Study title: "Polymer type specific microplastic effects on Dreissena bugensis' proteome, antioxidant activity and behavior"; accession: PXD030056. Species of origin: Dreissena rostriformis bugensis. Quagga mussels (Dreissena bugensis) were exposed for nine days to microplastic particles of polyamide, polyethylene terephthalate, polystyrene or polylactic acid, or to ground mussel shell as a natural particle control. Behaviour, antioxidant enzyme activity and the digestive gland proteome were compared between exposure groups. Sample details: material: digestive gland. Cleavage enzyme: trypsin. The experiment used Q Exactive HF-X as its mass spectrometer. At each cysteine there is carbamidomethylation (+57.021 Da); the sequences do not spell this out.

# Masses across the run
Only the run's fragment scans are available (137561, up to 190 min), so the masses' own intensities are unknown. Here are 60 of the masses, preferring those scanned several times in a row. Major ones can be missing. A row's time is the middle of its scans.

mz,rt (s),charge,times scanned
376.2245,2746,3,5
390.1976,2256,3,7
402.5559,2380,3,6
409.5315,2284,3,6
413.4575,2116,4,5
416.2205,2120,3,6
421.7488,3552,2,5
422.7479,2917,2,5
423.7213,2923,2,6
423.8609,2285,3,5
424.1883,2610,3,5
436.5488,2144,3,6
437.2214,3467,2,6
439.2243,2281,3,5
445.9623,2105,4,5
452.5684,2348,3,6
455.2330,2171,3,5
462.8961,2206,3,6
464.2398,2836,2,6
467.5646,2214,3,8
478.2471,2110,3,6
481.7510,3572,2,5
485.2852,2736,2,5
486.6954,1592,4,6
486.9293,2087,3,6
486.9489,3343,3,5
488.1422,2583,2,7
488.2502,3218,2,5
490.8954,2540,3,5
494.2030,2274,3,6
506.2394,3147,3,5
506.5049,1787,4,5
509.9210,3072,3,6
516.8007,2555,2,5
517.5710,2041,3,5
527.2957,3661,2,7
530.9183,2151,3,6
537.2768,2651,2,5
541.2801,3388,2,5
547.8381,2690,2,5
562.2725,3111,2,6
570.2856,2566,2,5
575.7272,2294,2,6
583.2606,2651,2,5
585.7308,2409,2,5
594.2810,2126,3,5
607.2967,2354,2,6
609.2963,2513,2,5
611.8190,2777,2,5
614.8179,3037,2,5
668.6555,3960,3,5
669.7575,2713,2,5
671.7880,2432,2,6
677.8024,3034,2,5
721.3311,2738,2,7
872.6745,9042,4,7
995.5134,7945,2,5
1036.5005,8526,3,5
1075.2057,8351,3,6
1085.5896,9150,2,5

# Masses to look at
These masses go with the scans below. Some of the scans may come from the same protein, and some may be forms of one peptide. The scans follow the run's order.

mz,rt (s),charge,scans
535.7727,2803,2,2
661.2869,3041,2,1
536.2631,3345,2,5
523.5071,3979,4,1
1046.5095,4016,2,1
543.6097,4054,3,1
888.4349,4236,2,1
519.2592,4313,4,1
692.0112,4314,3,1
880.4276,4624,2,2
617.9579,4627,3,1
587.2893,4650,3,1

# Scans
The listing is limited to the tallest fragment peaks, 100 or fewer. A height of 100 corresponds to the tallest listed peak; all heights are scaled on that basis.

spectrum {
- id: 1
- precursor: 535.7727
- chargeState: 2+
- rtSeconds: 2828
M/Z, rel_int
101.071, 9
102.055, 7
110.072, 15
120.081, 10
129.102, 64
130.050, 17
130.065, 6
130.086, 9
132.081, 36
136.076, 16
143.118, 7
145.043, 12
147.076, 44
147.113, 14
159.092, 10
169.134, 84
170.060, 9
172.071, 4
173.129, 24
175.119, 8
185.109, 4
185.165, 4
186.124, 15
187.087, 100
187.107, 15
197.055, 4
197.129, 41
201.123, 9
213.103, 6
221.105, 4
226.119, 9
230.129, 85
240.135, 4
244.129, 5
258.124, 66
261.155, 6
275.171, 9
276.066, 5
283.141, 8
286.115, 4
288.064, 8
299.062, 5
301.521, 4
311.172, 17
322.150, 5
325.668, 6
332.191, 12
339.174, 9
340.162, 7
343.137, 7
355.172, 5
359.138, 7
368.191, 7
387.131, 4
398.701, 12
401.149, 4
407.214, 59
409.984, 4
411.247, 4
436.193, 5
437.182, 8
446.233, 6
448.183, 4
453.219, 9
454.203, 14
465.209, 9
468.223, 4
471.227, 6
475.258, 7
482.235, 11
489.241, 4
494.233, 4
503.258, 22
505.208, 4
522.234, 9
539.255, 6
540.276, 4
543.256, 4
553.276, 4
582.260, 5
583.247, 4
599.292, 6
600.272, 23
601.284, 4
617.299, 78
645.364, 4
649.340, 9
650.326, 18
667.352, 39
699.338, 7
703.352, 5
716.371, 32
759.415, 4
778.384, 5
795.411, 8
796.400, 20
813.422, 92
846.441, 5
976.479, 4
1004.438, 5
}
Fragment ions: 147.076 (y1), 275.171 (y2), 332.191 (y3), 446.233 (y4), 503.258 (y5), 617.299 (y6), 716.371 (y7), 813.422 (y8), 407.214 (y8^2+), 258.124 (b2), 355.172 (b3), 130.050 (y1-NH3), 600.272 (y6-NH3), 699.338 (y7-NH3), 796.400 (y8-NH3), 398.701 (y8-NH3^2+), 230.129 (a2), 286.115 (NGN internal), 311.172 (PVN internal), 343.137 (NGNG internal), 368.191 (PVNG internal), 482.235 (PVNGN internal), 539.255 (PVNGNG internal), 101.071 (immonium Q), 159.092 (immonium W)
Top hit: AWPVNGNGKQ (confidence 0.99)
Protein: glutathione transferase (DPMN_049577, A0A9D4CEL0, Dreissena polymorpha)

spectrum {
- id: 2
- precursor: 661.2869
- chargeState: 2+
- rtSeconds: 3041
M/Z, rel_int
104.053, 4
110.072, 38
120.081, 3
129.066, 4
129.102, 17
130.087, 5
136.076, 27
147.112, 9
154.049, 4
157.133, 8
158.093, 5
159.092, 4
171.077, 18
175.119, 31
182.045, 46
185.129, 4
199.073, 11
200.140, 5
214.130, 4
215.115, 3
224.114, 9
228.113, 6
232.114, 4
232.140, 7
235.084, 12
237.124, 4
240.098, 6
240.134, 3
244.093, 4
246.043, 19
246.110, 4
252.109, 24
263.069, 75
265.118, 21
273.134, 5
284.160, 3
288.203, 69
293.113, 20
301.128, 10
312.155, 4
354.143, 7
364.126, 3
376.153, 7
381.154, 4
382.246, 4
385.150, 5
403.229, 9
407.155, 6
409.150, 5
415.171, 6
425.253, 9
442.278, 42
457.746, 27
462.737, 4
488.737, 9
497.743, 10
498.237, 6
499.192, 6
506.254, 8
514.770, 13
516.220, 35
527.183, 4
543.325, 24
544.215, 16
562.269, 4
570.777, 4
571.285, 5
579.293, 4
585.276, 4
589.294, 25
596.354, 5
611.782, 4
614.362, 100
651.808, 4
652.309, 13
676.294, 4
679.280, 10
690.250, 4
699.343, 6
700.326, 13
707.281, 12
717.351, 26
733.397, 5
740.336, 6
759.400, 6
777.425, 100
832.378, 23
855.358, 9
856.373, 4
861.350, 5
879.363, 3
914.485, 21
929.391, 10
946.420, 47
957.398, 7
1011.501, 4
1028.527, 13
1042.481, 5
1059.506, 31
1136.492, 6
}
Fragment ions: 175.119 (y1), 288.203 (y2), 403.229 (y3), 589.294 (y5), 717.351 (y6), 832.378 (y7), 946.420 (y8), 1059.506 (y9), 263.069 (b2), 376.153 (b3), 158.093 (y1-NH3), 571.285 (y5-H2O), 699.343 (y6-H2O), 700.326 (y6-NH3), 929.391 (y8-NH3), 1042.481 (y9-NH3), 199.073 (b2-CH4SO), 312.155 (b3-CH4SO), 104.053 (immonium M)
Top hit: DM(+15.99)INDQGEDIR (confidence 0.99)
Protein: glutathione transferase (DPMN_049577, A0A9D4CEL0, Dreissena polymorpha)

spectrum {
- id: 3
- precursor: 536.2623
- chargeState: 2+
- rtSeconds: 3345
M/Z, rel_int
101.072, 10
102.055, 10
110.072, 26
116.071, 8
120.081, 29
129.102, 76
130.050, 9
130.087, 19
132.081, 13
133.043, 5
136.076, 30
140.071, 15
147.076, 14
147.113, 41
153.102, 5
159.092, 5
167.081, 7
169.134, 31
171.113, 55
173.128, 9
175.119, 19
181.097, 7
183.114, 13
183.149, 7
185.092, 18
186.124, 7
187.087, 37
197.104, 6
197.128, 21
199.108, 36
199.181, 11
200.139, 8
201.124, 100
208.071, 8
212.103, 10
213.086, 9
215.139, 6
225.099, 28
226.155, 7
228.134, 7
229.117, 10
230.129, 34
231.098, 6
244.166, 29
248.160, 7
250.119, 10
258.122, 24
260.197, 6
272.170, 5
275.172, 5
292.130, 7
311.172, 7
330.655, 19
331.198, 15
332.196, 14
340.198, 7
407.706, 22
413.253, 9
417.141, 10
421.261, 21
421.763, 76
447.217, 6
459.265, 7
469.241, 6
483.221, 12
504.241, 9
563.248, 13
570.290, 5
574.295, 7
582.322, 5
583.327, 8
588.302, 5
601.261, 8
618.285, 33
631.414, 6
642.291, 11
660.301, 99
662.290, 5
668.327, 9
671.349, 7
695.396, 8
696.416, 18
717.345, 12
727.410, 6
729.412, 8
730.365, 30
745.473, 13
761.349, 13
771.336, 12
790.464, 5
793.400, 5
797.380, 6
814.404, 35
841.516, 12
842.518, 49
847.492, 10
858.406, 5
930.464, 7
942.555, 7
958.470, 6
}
Against scan 1, this peptide measures about 0.98 Da heavier. Recurring here: that scan's b2, y1, y2 and y3. Moved by the same mass: scan 1's y4 to 447.217, y5 to 504.241, y6 to 618.285, y7 to 717.345, y8 to 814.404.
Fragment ions: 147.076 (y1), 275.172 (y2), 332.196 (y3), 447.217 (y4), 504.241 (y5), 618.285 (y6), 717.345 (y7), 814.404 (y8), 407.706 (y8^2+), 258.122 (b2), 130.050 (y1-NH3), 601.261 (y6-NH3), 797.380 (y8-NH3), 230.129 (a2), 101.072 (immonium Q), 159.092 (immonium W)
Top hit: AWPVNGN(+0.98)GKQ (confidence 0.90)
Protein: glutathione transferase (DPMN_049577, A0A9D4CEL0, Dreissena polymorpha)

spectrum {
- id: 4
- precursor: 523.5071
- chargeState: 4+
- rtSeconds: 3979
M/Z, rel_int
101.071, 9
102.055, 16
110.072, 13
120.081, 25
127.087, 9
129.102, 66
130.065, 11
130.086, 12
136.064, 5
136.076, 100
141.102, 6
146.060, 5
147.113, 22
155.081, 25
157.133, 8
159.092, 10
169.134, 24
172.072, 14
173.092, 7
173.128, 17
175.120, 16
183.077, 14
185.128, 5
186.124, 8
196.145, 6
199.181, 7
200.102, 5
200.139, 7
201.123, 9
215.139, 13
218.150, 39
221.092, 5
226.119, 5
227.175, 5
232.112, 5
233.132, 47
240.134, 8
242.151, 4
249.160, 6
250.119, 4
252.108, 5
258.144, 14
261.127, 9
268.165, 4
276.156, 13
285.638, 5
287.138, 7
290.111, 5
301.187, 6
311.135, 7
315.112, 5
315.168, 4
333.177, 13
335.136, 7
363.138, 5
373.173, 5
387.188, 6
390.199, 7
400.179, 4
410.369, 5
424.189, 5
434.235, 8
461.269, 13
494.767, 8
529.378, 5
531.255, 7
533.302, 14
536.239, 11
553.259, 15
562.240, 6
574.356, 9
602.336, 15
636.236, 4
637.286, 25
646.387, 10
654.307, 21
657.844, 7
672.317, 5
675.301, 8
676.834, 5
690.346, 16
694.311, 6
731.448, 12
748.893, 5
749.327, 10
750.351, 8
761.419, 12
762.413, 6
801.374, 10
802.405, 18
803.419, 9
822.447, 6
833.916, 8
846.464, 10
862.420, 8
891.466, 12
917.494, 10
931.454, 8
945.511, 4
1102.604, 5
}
Fragment ions: 147.113 (y1), 218.150 (y2), 333.177 (y3), 461.269 (y4), 574.356 (y5), 917.494 (y8), 1102.604 (y10), 602.336 (y11^2+), 833.916 (y15^2+), 261.127 (b2), 424.189 (b3), 129.102 (y1-H2O), 130.086 (y1-NH3), 200.139 (y2-H2O), 201.123 (y2-NH3), 315.168 (y3-H2O), 657.844 (y12-H2O^2+), 531.255 (b5-CH4SO), 233.132 (a2), 335.136 (YGN internal), 102.055 (immonium E), 136.076 (immonium Y)
Top hit: M(+15.99)IYGNYETGKDDLIKDAK isolated at M+1 (confidence 0.95)
Protein: glutathione transferase (DPMN_049577, A0A9D4CEL0, Dreissena polymorpha)

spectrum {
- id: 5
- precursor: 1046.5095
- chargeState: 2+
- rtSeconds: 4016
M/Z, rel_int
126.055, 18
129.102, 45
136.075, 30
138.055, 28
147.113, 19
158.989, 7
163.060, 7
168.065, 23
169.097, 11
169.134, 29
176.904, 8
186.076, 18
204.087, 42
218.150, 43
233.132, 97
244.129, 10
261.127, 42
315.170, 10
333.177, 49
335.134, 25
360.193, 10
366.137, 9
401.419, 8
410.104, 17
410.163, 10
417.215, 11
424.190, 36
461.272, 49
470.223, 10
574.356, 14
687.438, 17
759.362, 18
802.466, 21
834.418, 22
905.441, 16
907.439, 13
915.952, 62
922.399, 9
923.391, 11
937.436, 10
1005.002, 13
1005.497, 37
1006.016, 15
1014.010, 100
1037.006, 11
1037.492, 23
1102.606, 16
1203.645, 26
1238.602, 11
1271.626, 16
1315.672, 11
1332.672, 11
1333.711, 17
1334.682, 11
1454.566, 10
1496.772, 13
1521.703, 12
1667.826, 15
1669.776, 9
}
Fragment ions: 147.113 (y1), 218.150 (y2), 333.177 (y3), 461.272 (y4), 574.356 (y5), 687.438 (y6), 802.466 (y7), 1102.606 (y10), 1667.826 (y15), 261.127 (b2), 424.190 (b3), 937.436 (b16^2+), 129.102 (y1-H2O), 315.170 (y3-H2O), 1315.672 (y12-NH3), 360.193 (b3-CH4SO), 417.215 (b4-CH4SO), 233.132 (a2), 1037.492 (precursor-NH3^2+), 244.129 (KD internal), 136.075 (immonium Y)
Top hit: M(+15.99)IYGN(+0.98)YETGKDDLIKDAK isolated at M+1 (confidence 0.85); or other (confidence 0.15)
Protein: glutathione transferase (DPMN_049577, A0A9D4CEL0, Dreissena polymorpha)

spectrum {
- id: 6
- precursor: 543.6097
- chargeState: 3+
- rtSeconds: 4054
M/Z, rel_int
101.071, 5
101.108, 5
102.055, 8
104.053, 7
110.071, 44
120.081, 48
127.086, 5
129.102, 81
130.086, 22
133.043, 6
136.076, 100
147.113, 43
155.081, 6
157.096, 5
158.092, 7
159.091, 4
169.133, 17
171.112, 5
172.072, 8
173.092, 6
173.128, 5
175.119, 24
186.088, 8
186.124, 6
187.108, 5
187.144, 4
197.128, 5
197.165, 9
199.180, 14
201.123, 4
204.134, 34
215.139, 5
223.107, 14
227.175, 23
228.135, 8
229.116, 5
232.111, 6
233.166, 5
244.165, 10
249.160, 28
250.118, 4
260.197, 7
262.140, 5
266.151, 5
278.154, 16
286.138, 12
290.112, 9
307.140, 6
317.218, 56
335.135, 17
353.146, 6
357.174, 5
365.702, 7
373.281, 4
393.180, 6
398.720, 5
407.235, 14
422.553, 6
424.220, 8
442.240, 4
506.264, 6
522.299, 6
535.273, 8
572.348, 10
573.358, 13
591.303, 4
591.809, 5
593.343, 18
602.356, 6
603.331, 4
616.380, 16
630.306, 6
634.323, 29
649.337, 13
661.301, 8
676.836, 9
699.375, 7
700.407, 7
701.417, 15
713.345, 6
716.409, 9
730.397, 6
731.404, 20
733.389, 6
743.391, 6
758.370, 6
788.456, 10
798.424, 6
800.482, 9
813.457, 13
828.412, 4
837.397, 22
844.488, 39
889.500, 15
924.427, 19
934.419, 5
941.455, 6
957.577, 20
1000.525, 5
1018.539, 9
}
Fragment ions: 147.113 (y1), 260.197 (y2), 373.281 (y3), 187.144 (y3^2+), 603.331 (y5), 788.456 (y7), 889.500 (y8), 1018.539 (y9), 591.303 (y10^2+), 676.836 (y12^2+), 758.370 (y13^2+), 129.102 (y1-H2O), 130.086 (y1-NH3), 1000.525 (y9-H2O), 249.160 (a2), 335.135 (YGN internal), 101.108 (immonium K), 102.055 (immonium E), 136.076 (immonium Y), 591.809 (y10^2+ isotope)
Top hit: IYGNYETGKDDLIK (confidence 0.99)
Protein: glutathione transferase (DPMN_049577, A0A9D4CEL0, Dreissena polymorpha)

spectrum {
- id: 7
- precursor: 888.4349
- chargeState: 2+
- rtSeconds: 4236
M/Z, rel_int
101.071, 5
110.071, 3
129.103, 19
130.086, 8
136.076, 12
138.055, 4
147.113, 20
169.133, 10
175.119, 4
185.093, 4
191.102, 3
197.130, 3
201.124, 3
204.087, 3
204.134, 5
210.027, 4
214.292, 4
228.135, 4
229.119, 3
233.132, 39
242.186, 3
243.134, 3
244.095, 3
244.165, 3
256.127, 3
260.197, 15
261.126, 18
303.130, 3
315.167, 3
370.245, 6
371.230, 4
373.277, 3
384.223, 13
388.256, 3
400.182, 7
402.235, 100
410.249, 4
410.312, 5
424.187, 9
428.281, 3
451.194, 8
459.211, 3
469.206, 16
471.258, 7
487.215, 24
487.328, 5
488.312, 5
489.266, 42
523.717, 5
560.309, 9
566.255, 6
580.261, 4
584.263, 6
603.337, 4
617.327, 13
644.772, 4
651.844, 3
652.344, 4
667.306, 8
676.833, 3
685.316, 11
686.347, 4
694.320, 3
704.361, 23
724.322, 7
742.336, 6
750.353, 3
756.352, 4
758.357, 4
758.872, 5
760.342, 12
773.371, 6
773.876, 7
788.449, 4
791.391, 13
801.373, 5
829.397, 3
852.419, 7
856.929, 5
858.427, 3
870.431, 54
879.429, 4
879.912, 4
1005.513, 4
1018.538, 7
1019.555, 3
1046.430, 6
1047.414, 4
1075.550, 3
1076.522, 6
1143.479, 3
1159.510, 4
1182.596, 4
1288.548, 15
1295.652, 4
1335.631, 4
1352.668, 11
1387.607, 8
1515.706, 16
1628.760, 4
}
Relative to scan 6, the neutral mass is about 147.05 Da heavier. Recurring here: that scan's y1, y2, y3, y5, y7, y9, y12^2+ and y13^2+.
Fragment ions: 147.113 (y1), 260.197 (y2), 373.277 (y3), 488.312 (y4), 603.337 (y5), 788.449 (y7), 1018.538 (y9), 1295.652 (y11), 1352.668 (y12), 676.833 (y12^2+), 1515.706 (y13), 758.357 (y13^2+), 261.126 (b2), 424.187 (b3), 1288.548 (b11), 644.772 (b11^2+), 129.103 (y1-H2O), 130.086 (y1-NH3), 242.186 (y2-H2O), 1335.631 (y12-NH3), 197.130 (b2-CH4SO), 694.320 (b6-CH4SO), 233.132 (a2), 879.429 (precursor-H2O^2+), 879.912 (precursor-NH3^2+), 136.076 (immonium Y)
Top hit: M(+15.99)IYGNYETGKDDLIK (confidence 0.90)
Protein: glutathione transferase (DPMN_049577, A0A9D4CEL0, Dreissena polymorpha)

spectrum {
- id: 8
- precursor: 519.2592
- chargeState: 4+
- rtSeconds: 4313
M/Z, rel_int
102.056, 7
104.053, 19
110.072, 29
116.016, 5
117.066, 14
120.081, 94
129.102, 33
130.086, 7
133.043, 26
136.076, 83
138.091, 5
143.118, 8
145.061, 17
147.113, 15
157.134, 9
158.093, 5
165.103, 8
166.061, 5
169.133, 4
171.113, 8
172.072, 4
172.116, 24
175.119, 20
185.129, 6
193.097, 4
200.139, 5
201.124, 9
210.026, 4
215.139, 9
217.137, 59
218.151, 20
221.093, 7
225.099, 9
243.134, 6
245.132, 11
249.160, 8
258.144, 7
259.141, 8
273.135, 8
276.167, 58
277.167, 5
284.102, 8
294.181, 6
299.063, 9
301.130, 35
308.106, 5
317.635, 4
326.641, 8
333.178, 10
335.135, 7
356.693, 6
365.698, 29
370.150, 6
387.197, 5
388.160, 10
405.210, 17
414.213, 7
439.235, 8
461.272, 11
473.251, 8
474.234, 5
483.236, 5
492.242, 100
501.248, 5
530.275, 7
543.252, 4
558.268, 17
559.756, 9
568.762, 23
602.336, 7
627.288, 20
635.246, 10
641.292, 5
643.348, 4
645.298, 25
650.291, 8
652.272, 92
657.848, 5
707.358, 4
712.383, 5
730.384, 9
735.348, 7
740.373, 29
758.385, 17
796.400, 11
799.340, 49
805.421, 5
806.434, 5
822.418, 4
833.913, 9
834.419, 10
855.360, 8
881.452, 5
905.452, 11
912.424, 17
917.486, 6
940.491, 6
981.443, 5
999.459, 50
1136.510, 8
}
Fragment ions: 147.113 (y1), 218.151 (y2), 333.178 (y3), 461.272 (y4), 917.486 (y8), 602.336 (y11^2+), 805.421 (y14^2+), 833.913 (y15^2+), 245.132 (b2), 129.102 (y1-H2O), 130.086 (y1-NH3), 200.139 (y2-H2O), 201.124 (y2-NH3), 657.848 (y12-H2O^2+), 796.400 (y14-H2O^2+), 217.137 (a2), 102.056 (immonium E), 104.053 (immonium M), 136.076 (immonium Y), 834.419 (y15^2+ isotope)
Top hit: MIYGNYETGKDDLIKDAK (confidence 0.99)
Protein: glutathione transferase (DPMN_049577, A0A9D4CEL0, Dreissena polymorpha)

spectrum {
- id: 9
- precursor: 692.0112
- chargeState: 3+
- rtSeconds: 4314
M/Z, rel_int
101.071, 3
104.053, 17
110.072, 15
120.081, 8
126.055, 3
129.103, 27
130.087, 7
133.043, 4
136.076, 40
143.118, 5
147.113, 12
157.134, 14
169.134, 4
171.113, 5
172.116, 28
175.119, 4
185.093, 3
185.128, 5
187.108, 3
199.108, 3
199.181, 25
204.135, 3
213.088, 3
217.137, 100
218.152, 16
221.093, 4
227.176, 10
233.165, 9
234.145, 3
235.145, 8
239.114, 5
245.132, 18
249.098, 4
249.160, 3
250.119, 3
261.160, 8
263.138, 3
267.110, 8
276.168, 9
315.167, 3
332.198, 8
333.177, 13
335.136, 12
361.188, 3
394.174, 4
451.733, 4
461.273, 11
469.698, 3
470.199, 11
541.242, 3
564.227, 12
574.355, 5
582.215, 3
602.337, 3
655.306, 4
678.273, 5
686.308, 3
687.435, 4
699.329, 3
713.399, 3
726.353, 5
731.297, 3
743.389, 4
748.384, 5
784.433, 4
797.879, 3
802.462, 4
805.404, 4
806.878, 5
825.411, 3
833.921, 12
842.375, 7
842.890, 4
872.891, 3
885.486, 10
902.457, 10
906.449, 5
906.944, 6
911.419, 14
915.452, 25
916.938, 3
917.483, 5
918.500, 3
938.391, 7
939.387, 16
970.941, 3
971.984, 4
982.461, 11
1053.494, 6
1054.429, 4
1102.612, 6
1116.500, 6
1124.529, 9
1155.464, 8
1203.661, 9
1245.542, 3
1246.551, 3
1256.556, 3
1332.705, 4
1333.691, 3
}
Same neutral mass as scan 8, in a different charge state and at about the same time. Recurring here: that scan's y1, y2, y3, y4, y8, y11^2+, y14^2+ and y15^2+.
Fragment ions: 147.113 (y1), 218.152 (y2), 333.177 (y3), 461.273 (y4), 574.355 (y5), 687.435 (y6), 802.462 (y7), 917.483 (y8), 1102.612 (y10), 1203.661 (y11), 602.337 (y11^2+), 1332.705 (y12), 748.384 (y13^2+), 805.404 (y14^2+), 833.921 (y15^2+), 915.452 (y16^2+), 971.984 (y17^2+), 245.132 (b2), 129.103 (y1-H2O), 130.087 (y1-NH3), 315.167 (y3-H2O), 825.411 (y15-NH3^2+), 906.449 (y16-H2O^2+), 906.944 (y16-NH3^2+), 217.137 (a2), 199.181 (LI-CO internal), 221.093 (YG internal), 227.176 (LI internal), 335.136 (YGN internal), 104.053 (immonium M), 136.076 (immonium Y)
Top hit: MIYGNYETGKDDLIKDAK (confidence 0.99)
Protein: glutathione transferase (DPMN_049577, A0A9D4CEL0, Dreissena polymorpha)

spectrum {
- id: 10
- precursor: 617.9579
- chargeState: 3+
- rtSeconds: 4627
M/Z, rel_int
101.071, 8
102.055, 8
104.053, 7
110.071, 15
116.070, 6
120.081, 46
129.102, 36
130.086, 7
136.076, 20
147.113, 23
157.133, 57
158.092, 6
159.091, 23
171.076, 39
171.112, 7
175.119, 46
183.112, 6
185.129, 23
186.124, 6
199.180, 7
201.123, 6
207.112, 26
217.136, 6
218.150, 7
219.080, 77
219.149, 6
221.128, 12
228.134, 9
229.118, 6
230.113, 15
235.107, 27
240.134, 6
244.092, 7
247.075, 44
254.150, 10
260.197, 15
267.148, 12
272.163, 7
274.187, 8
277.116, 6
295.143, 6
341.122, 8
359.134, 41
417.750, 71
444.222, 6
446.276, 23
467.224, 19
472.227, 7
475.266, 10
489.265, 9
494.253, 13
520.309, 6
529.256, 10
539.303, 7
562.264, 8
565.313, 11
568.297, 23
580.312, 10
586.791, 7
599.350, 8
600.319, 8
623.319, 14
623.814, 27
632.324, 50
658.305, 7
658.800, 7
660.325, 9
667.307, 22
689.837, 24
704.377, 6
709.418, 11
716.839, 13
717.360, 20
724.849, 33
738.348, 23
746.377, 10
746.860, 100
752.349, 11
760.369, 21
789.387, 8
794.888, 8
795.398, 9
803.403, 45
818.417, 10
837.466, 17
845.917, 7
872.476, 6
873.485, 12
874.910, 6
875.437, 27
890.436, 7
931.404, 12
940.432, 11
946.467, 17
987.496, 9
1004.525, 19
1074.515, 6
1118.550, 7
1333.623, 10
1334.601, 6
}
Fragment ions: 175.119 (y1), 274.187 (y2), 565.313 (y5), 417.750 (y7^2+), 475.266 (y8^2+), 568.297 (y10^2+), 632.324 (y11^2+), 689.837 (y12^2+), 746.860 (y13^2+), 803.403 (y14^2+), 247.075 (b2), 158.092 (y1-NH3), 704.377 (y6-NH3), 1118.550 (y10-NH3), 623.319 (y11-H2O^2+), 623.814 (y11-NH3^2+), 738.348 (y13-NH3^2+), 794.888 (y14-NH3^2+), 219.080 (a2), 101.071 (immonium Q), 102.055 (immonium E), 104.053 (immonium M), 136.076 (immonium Y)
Top hit: DMINDQGEDIRGAYVR (confidence 0.99)
Protein: glutathione transferase (DPMN_049577, A0A9D4CEL0, Dreissena polymorpha)

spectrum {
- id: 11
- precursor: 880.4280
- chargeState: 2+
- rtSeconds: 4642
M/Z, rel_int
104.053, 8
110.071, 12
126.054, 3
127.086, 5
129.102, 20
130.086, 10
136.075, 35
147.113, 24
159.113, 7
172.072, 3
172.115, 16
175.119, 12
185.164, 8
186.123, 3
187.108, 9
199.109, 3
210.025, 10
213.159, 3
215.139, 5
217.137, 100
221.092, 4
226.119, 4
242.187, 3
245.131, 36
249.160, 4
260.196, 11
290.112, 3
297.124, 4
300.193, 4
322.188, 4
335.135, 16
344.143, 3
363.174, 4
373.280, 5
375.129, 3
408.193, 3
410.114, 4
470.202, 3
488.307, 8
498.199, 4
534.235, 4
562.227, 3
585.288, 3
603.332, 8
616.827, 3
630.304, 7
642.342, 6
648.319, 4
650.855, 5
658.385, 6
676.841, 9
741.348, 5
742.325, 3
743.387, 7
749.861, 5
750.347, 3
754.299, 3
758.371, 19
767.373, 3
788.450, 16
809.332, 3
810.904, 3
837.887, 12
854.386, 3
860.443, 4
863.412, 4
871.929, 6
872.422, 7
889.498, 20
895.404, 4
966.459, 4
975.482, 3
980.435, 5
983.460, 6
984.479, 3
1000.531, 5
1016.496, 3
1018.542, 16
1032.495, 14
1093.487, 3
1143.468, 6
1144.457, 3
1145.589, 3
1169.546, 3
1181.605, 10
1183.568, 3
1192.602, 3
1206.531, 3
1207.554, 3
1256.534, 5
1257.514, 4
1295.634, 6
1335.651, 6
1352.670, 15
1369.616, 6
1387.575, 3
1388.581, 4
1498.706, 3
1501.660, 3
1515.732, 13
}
Relative to scan 7, the neutral mass is about 16.01 Da lighter. The peaks in common include that scan's y5, y7, y9, y11, y12, y12^2+, y13 and y13^2+.
Fragment ions: 147.113 (y1), 260.196 (y2), 373.280 (y3), 488.307 (y4), 603.332 (y5), 788.450 (y7), 889.498 (y8), 1018.542 (y9), 1181.605 (y10), 1295.634 (y11), 648.319 (y11^2+), 1352.670 (y12), 676.841 (y12^2+), 1515.732 (y13), 758.371 (y13^2+), 245.131 (b2), 408.193 (b3), 742.325 (b6), 1387.575 (b12), 129.102 (y1-H2O), 130.086 (y1-NH3), 242.187 (y2-H2O), 1000.531 (y9-H2O), 1335.651 (y12-NH3), 1498.706 (y13-NH3), 749.861 (y13-NH3^2+), 562.227 (b5-NH3), 217.137 (a2), 871.929 (precursor-NH3^2+), 172.072 (GN internal), 186.123 (GK internal), 221.092 (YG internal), 335.135 (YGN internal), 344.143 (DDL internal), 498.199 (YGNY internal), 104.053 (immonium M), 136.075 (immonium Y), 1388.581 (b12 isotope)
Top hit: MIYGNYETGKDDLIK (confidence 0.99)
Protein: glutathione transferase (DPMN_049577, A0A9D4CEL0, Dreissena polymorpha)

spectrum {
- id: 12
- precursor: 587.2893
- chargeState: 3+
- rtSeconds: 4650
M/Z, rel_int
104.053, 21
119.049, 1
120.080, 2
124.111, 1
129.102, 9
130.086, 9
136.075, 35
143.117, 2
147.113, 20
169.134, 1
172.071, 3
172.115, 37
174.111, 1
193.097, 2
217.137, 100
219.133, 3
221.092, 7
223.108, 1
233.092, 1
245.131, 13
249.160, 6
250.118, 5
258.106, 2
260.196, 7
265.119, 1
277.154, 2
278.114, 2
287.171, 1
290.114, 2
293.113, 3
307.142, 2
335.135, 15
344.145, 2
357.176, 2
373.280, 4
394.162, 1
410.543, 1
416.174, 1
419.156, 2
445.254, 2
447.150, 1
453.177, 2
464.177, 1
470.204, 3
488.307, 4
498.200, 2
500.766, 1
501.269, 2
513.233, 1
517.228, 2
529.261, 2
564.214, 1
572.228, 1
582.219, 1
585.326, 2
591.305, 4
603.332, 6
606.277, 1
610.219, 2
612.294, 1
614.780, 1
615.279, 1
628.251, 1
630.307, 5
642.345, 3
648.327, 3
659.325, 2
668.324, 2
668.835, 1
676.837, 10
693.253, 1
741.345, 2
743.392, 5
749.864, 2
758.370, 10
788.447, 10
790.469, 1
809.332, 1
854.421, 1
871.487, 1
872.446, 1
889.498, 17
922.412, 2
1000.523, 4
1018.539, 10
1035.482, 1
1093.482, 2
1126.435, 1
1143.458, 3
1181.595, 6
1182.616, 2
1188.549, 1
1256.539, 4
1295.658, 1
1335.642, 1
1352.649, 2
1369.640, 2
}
Same neutral mass as scan 11, at another charge and at about the same time. Shared peaks include that scan's y5, y7, y8, y9, y10, y11^2+, y12^2+ and y13^2+.
Fragment ions: 147.113 (y1), 260.196 (y2), 373.280 (y3), 488.307 (y4), 603.332 (y5), 788.447 (y7), 889.498 (y8), 445.254 (y8^2+), 1018.539 (y9), 1181.595 (y10), 591.305 (y10^2+), 648.327 (y11^2+), 676.837 (y12^2+), 758.370 (y13^2+), 245.131 (b2), 129.102 (y1-H2O), 130.086 (y1-NH3), 585.326 (y5-H2O), 871.487 (y8-H2O), 1000.523 (y9-H2O), 500.766 (y9-H2O^2+), 1335.642 (y12-NH3), 668.324 (y12-NH3^2+), 217.137 (a2), 172.071 (GN internal), 193.097 (YG-CO internal), 221.092 (YG internal), 249.160 (IY-CO internal), 250.118 (NY-CO internal), 265.119 (YE-CO internal), 277.154 (IY internal), 278.114 (NY internal), 287.171 (TGK internal), 293.113 (YE internal), 335.135 (YGN internal), 344.145 (DDL internal), 394.162 (YET internal), 416.174 (GKDD internal), 464.177 (GNYE internal), 498.200 (YGNY internal), 104.053 (immonium M), 136.075 (immonium Y)
Top hit: MIYGNYETGKDDLIK (confidence 0.99)
Protein: glutathione transferase (DPMN_049577, A0A9D4CEL0, Dreissena polymorpha)

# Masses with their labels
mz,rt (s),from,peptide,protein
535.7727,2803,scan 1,AWPVNGNGKQ,glutathione transferase (A0A9D4CEL0)
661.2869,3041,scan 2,DM(+15.99)INDQGEDIR,glutathione transferase (A0A9D4CEL0)
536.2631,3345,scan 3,AWPVNGN(+0.98)GKQ,glutathione transferase (A0A9D4CEL0)
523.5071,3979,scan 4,M(+15.99)IYGNYETGKDDLIKDAK isolated at M+1,glutathione transferase (A0A9D4CEL0)
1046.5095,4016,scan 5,M(+15.99)IYGN(+0.98)YETGKDDLIKDAK isolated at M+1,glutathione transferase (A0A9D4CEL0)
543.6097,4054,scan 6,IYGNYETGKDDLIK,glutathione transferase (A0A9D4CEL0)
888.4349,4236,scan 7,M(+15.99)IYGNYETGKDDLIK,glutathione transferase (A0A9D4CEL0)
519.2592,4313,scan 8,MIYGNYETGKDDLIKDAK,glutathione transferase (A0A9D4CEL0)
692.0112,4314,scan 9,MIYGNYETGKDDLIKDAK,glutathione transferase (A0A9D4CEL0)
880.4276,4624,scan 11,MIYGNYETGKDDLIK,glutathione transferase (A0A9D4CEL0)
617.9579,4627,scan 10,DMINDQGEDIRGAYVR,glutathione transferase (A0A9D4CEL0)
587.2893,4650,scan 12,MIYGNYETGKDDLIK,glutathione transferase (A0A9D4CEL0)

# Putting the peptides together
- Scans 1, 2, 3, 4, 5, 6, 7, 8, 9, 10, 11 and 12: 6 peptides of glutathione transferase (DPMN_049577, A0A9D4CEL0, Dreissena polymorpha). These scans cover residues 257-290 and 364-373 of its 373 residues.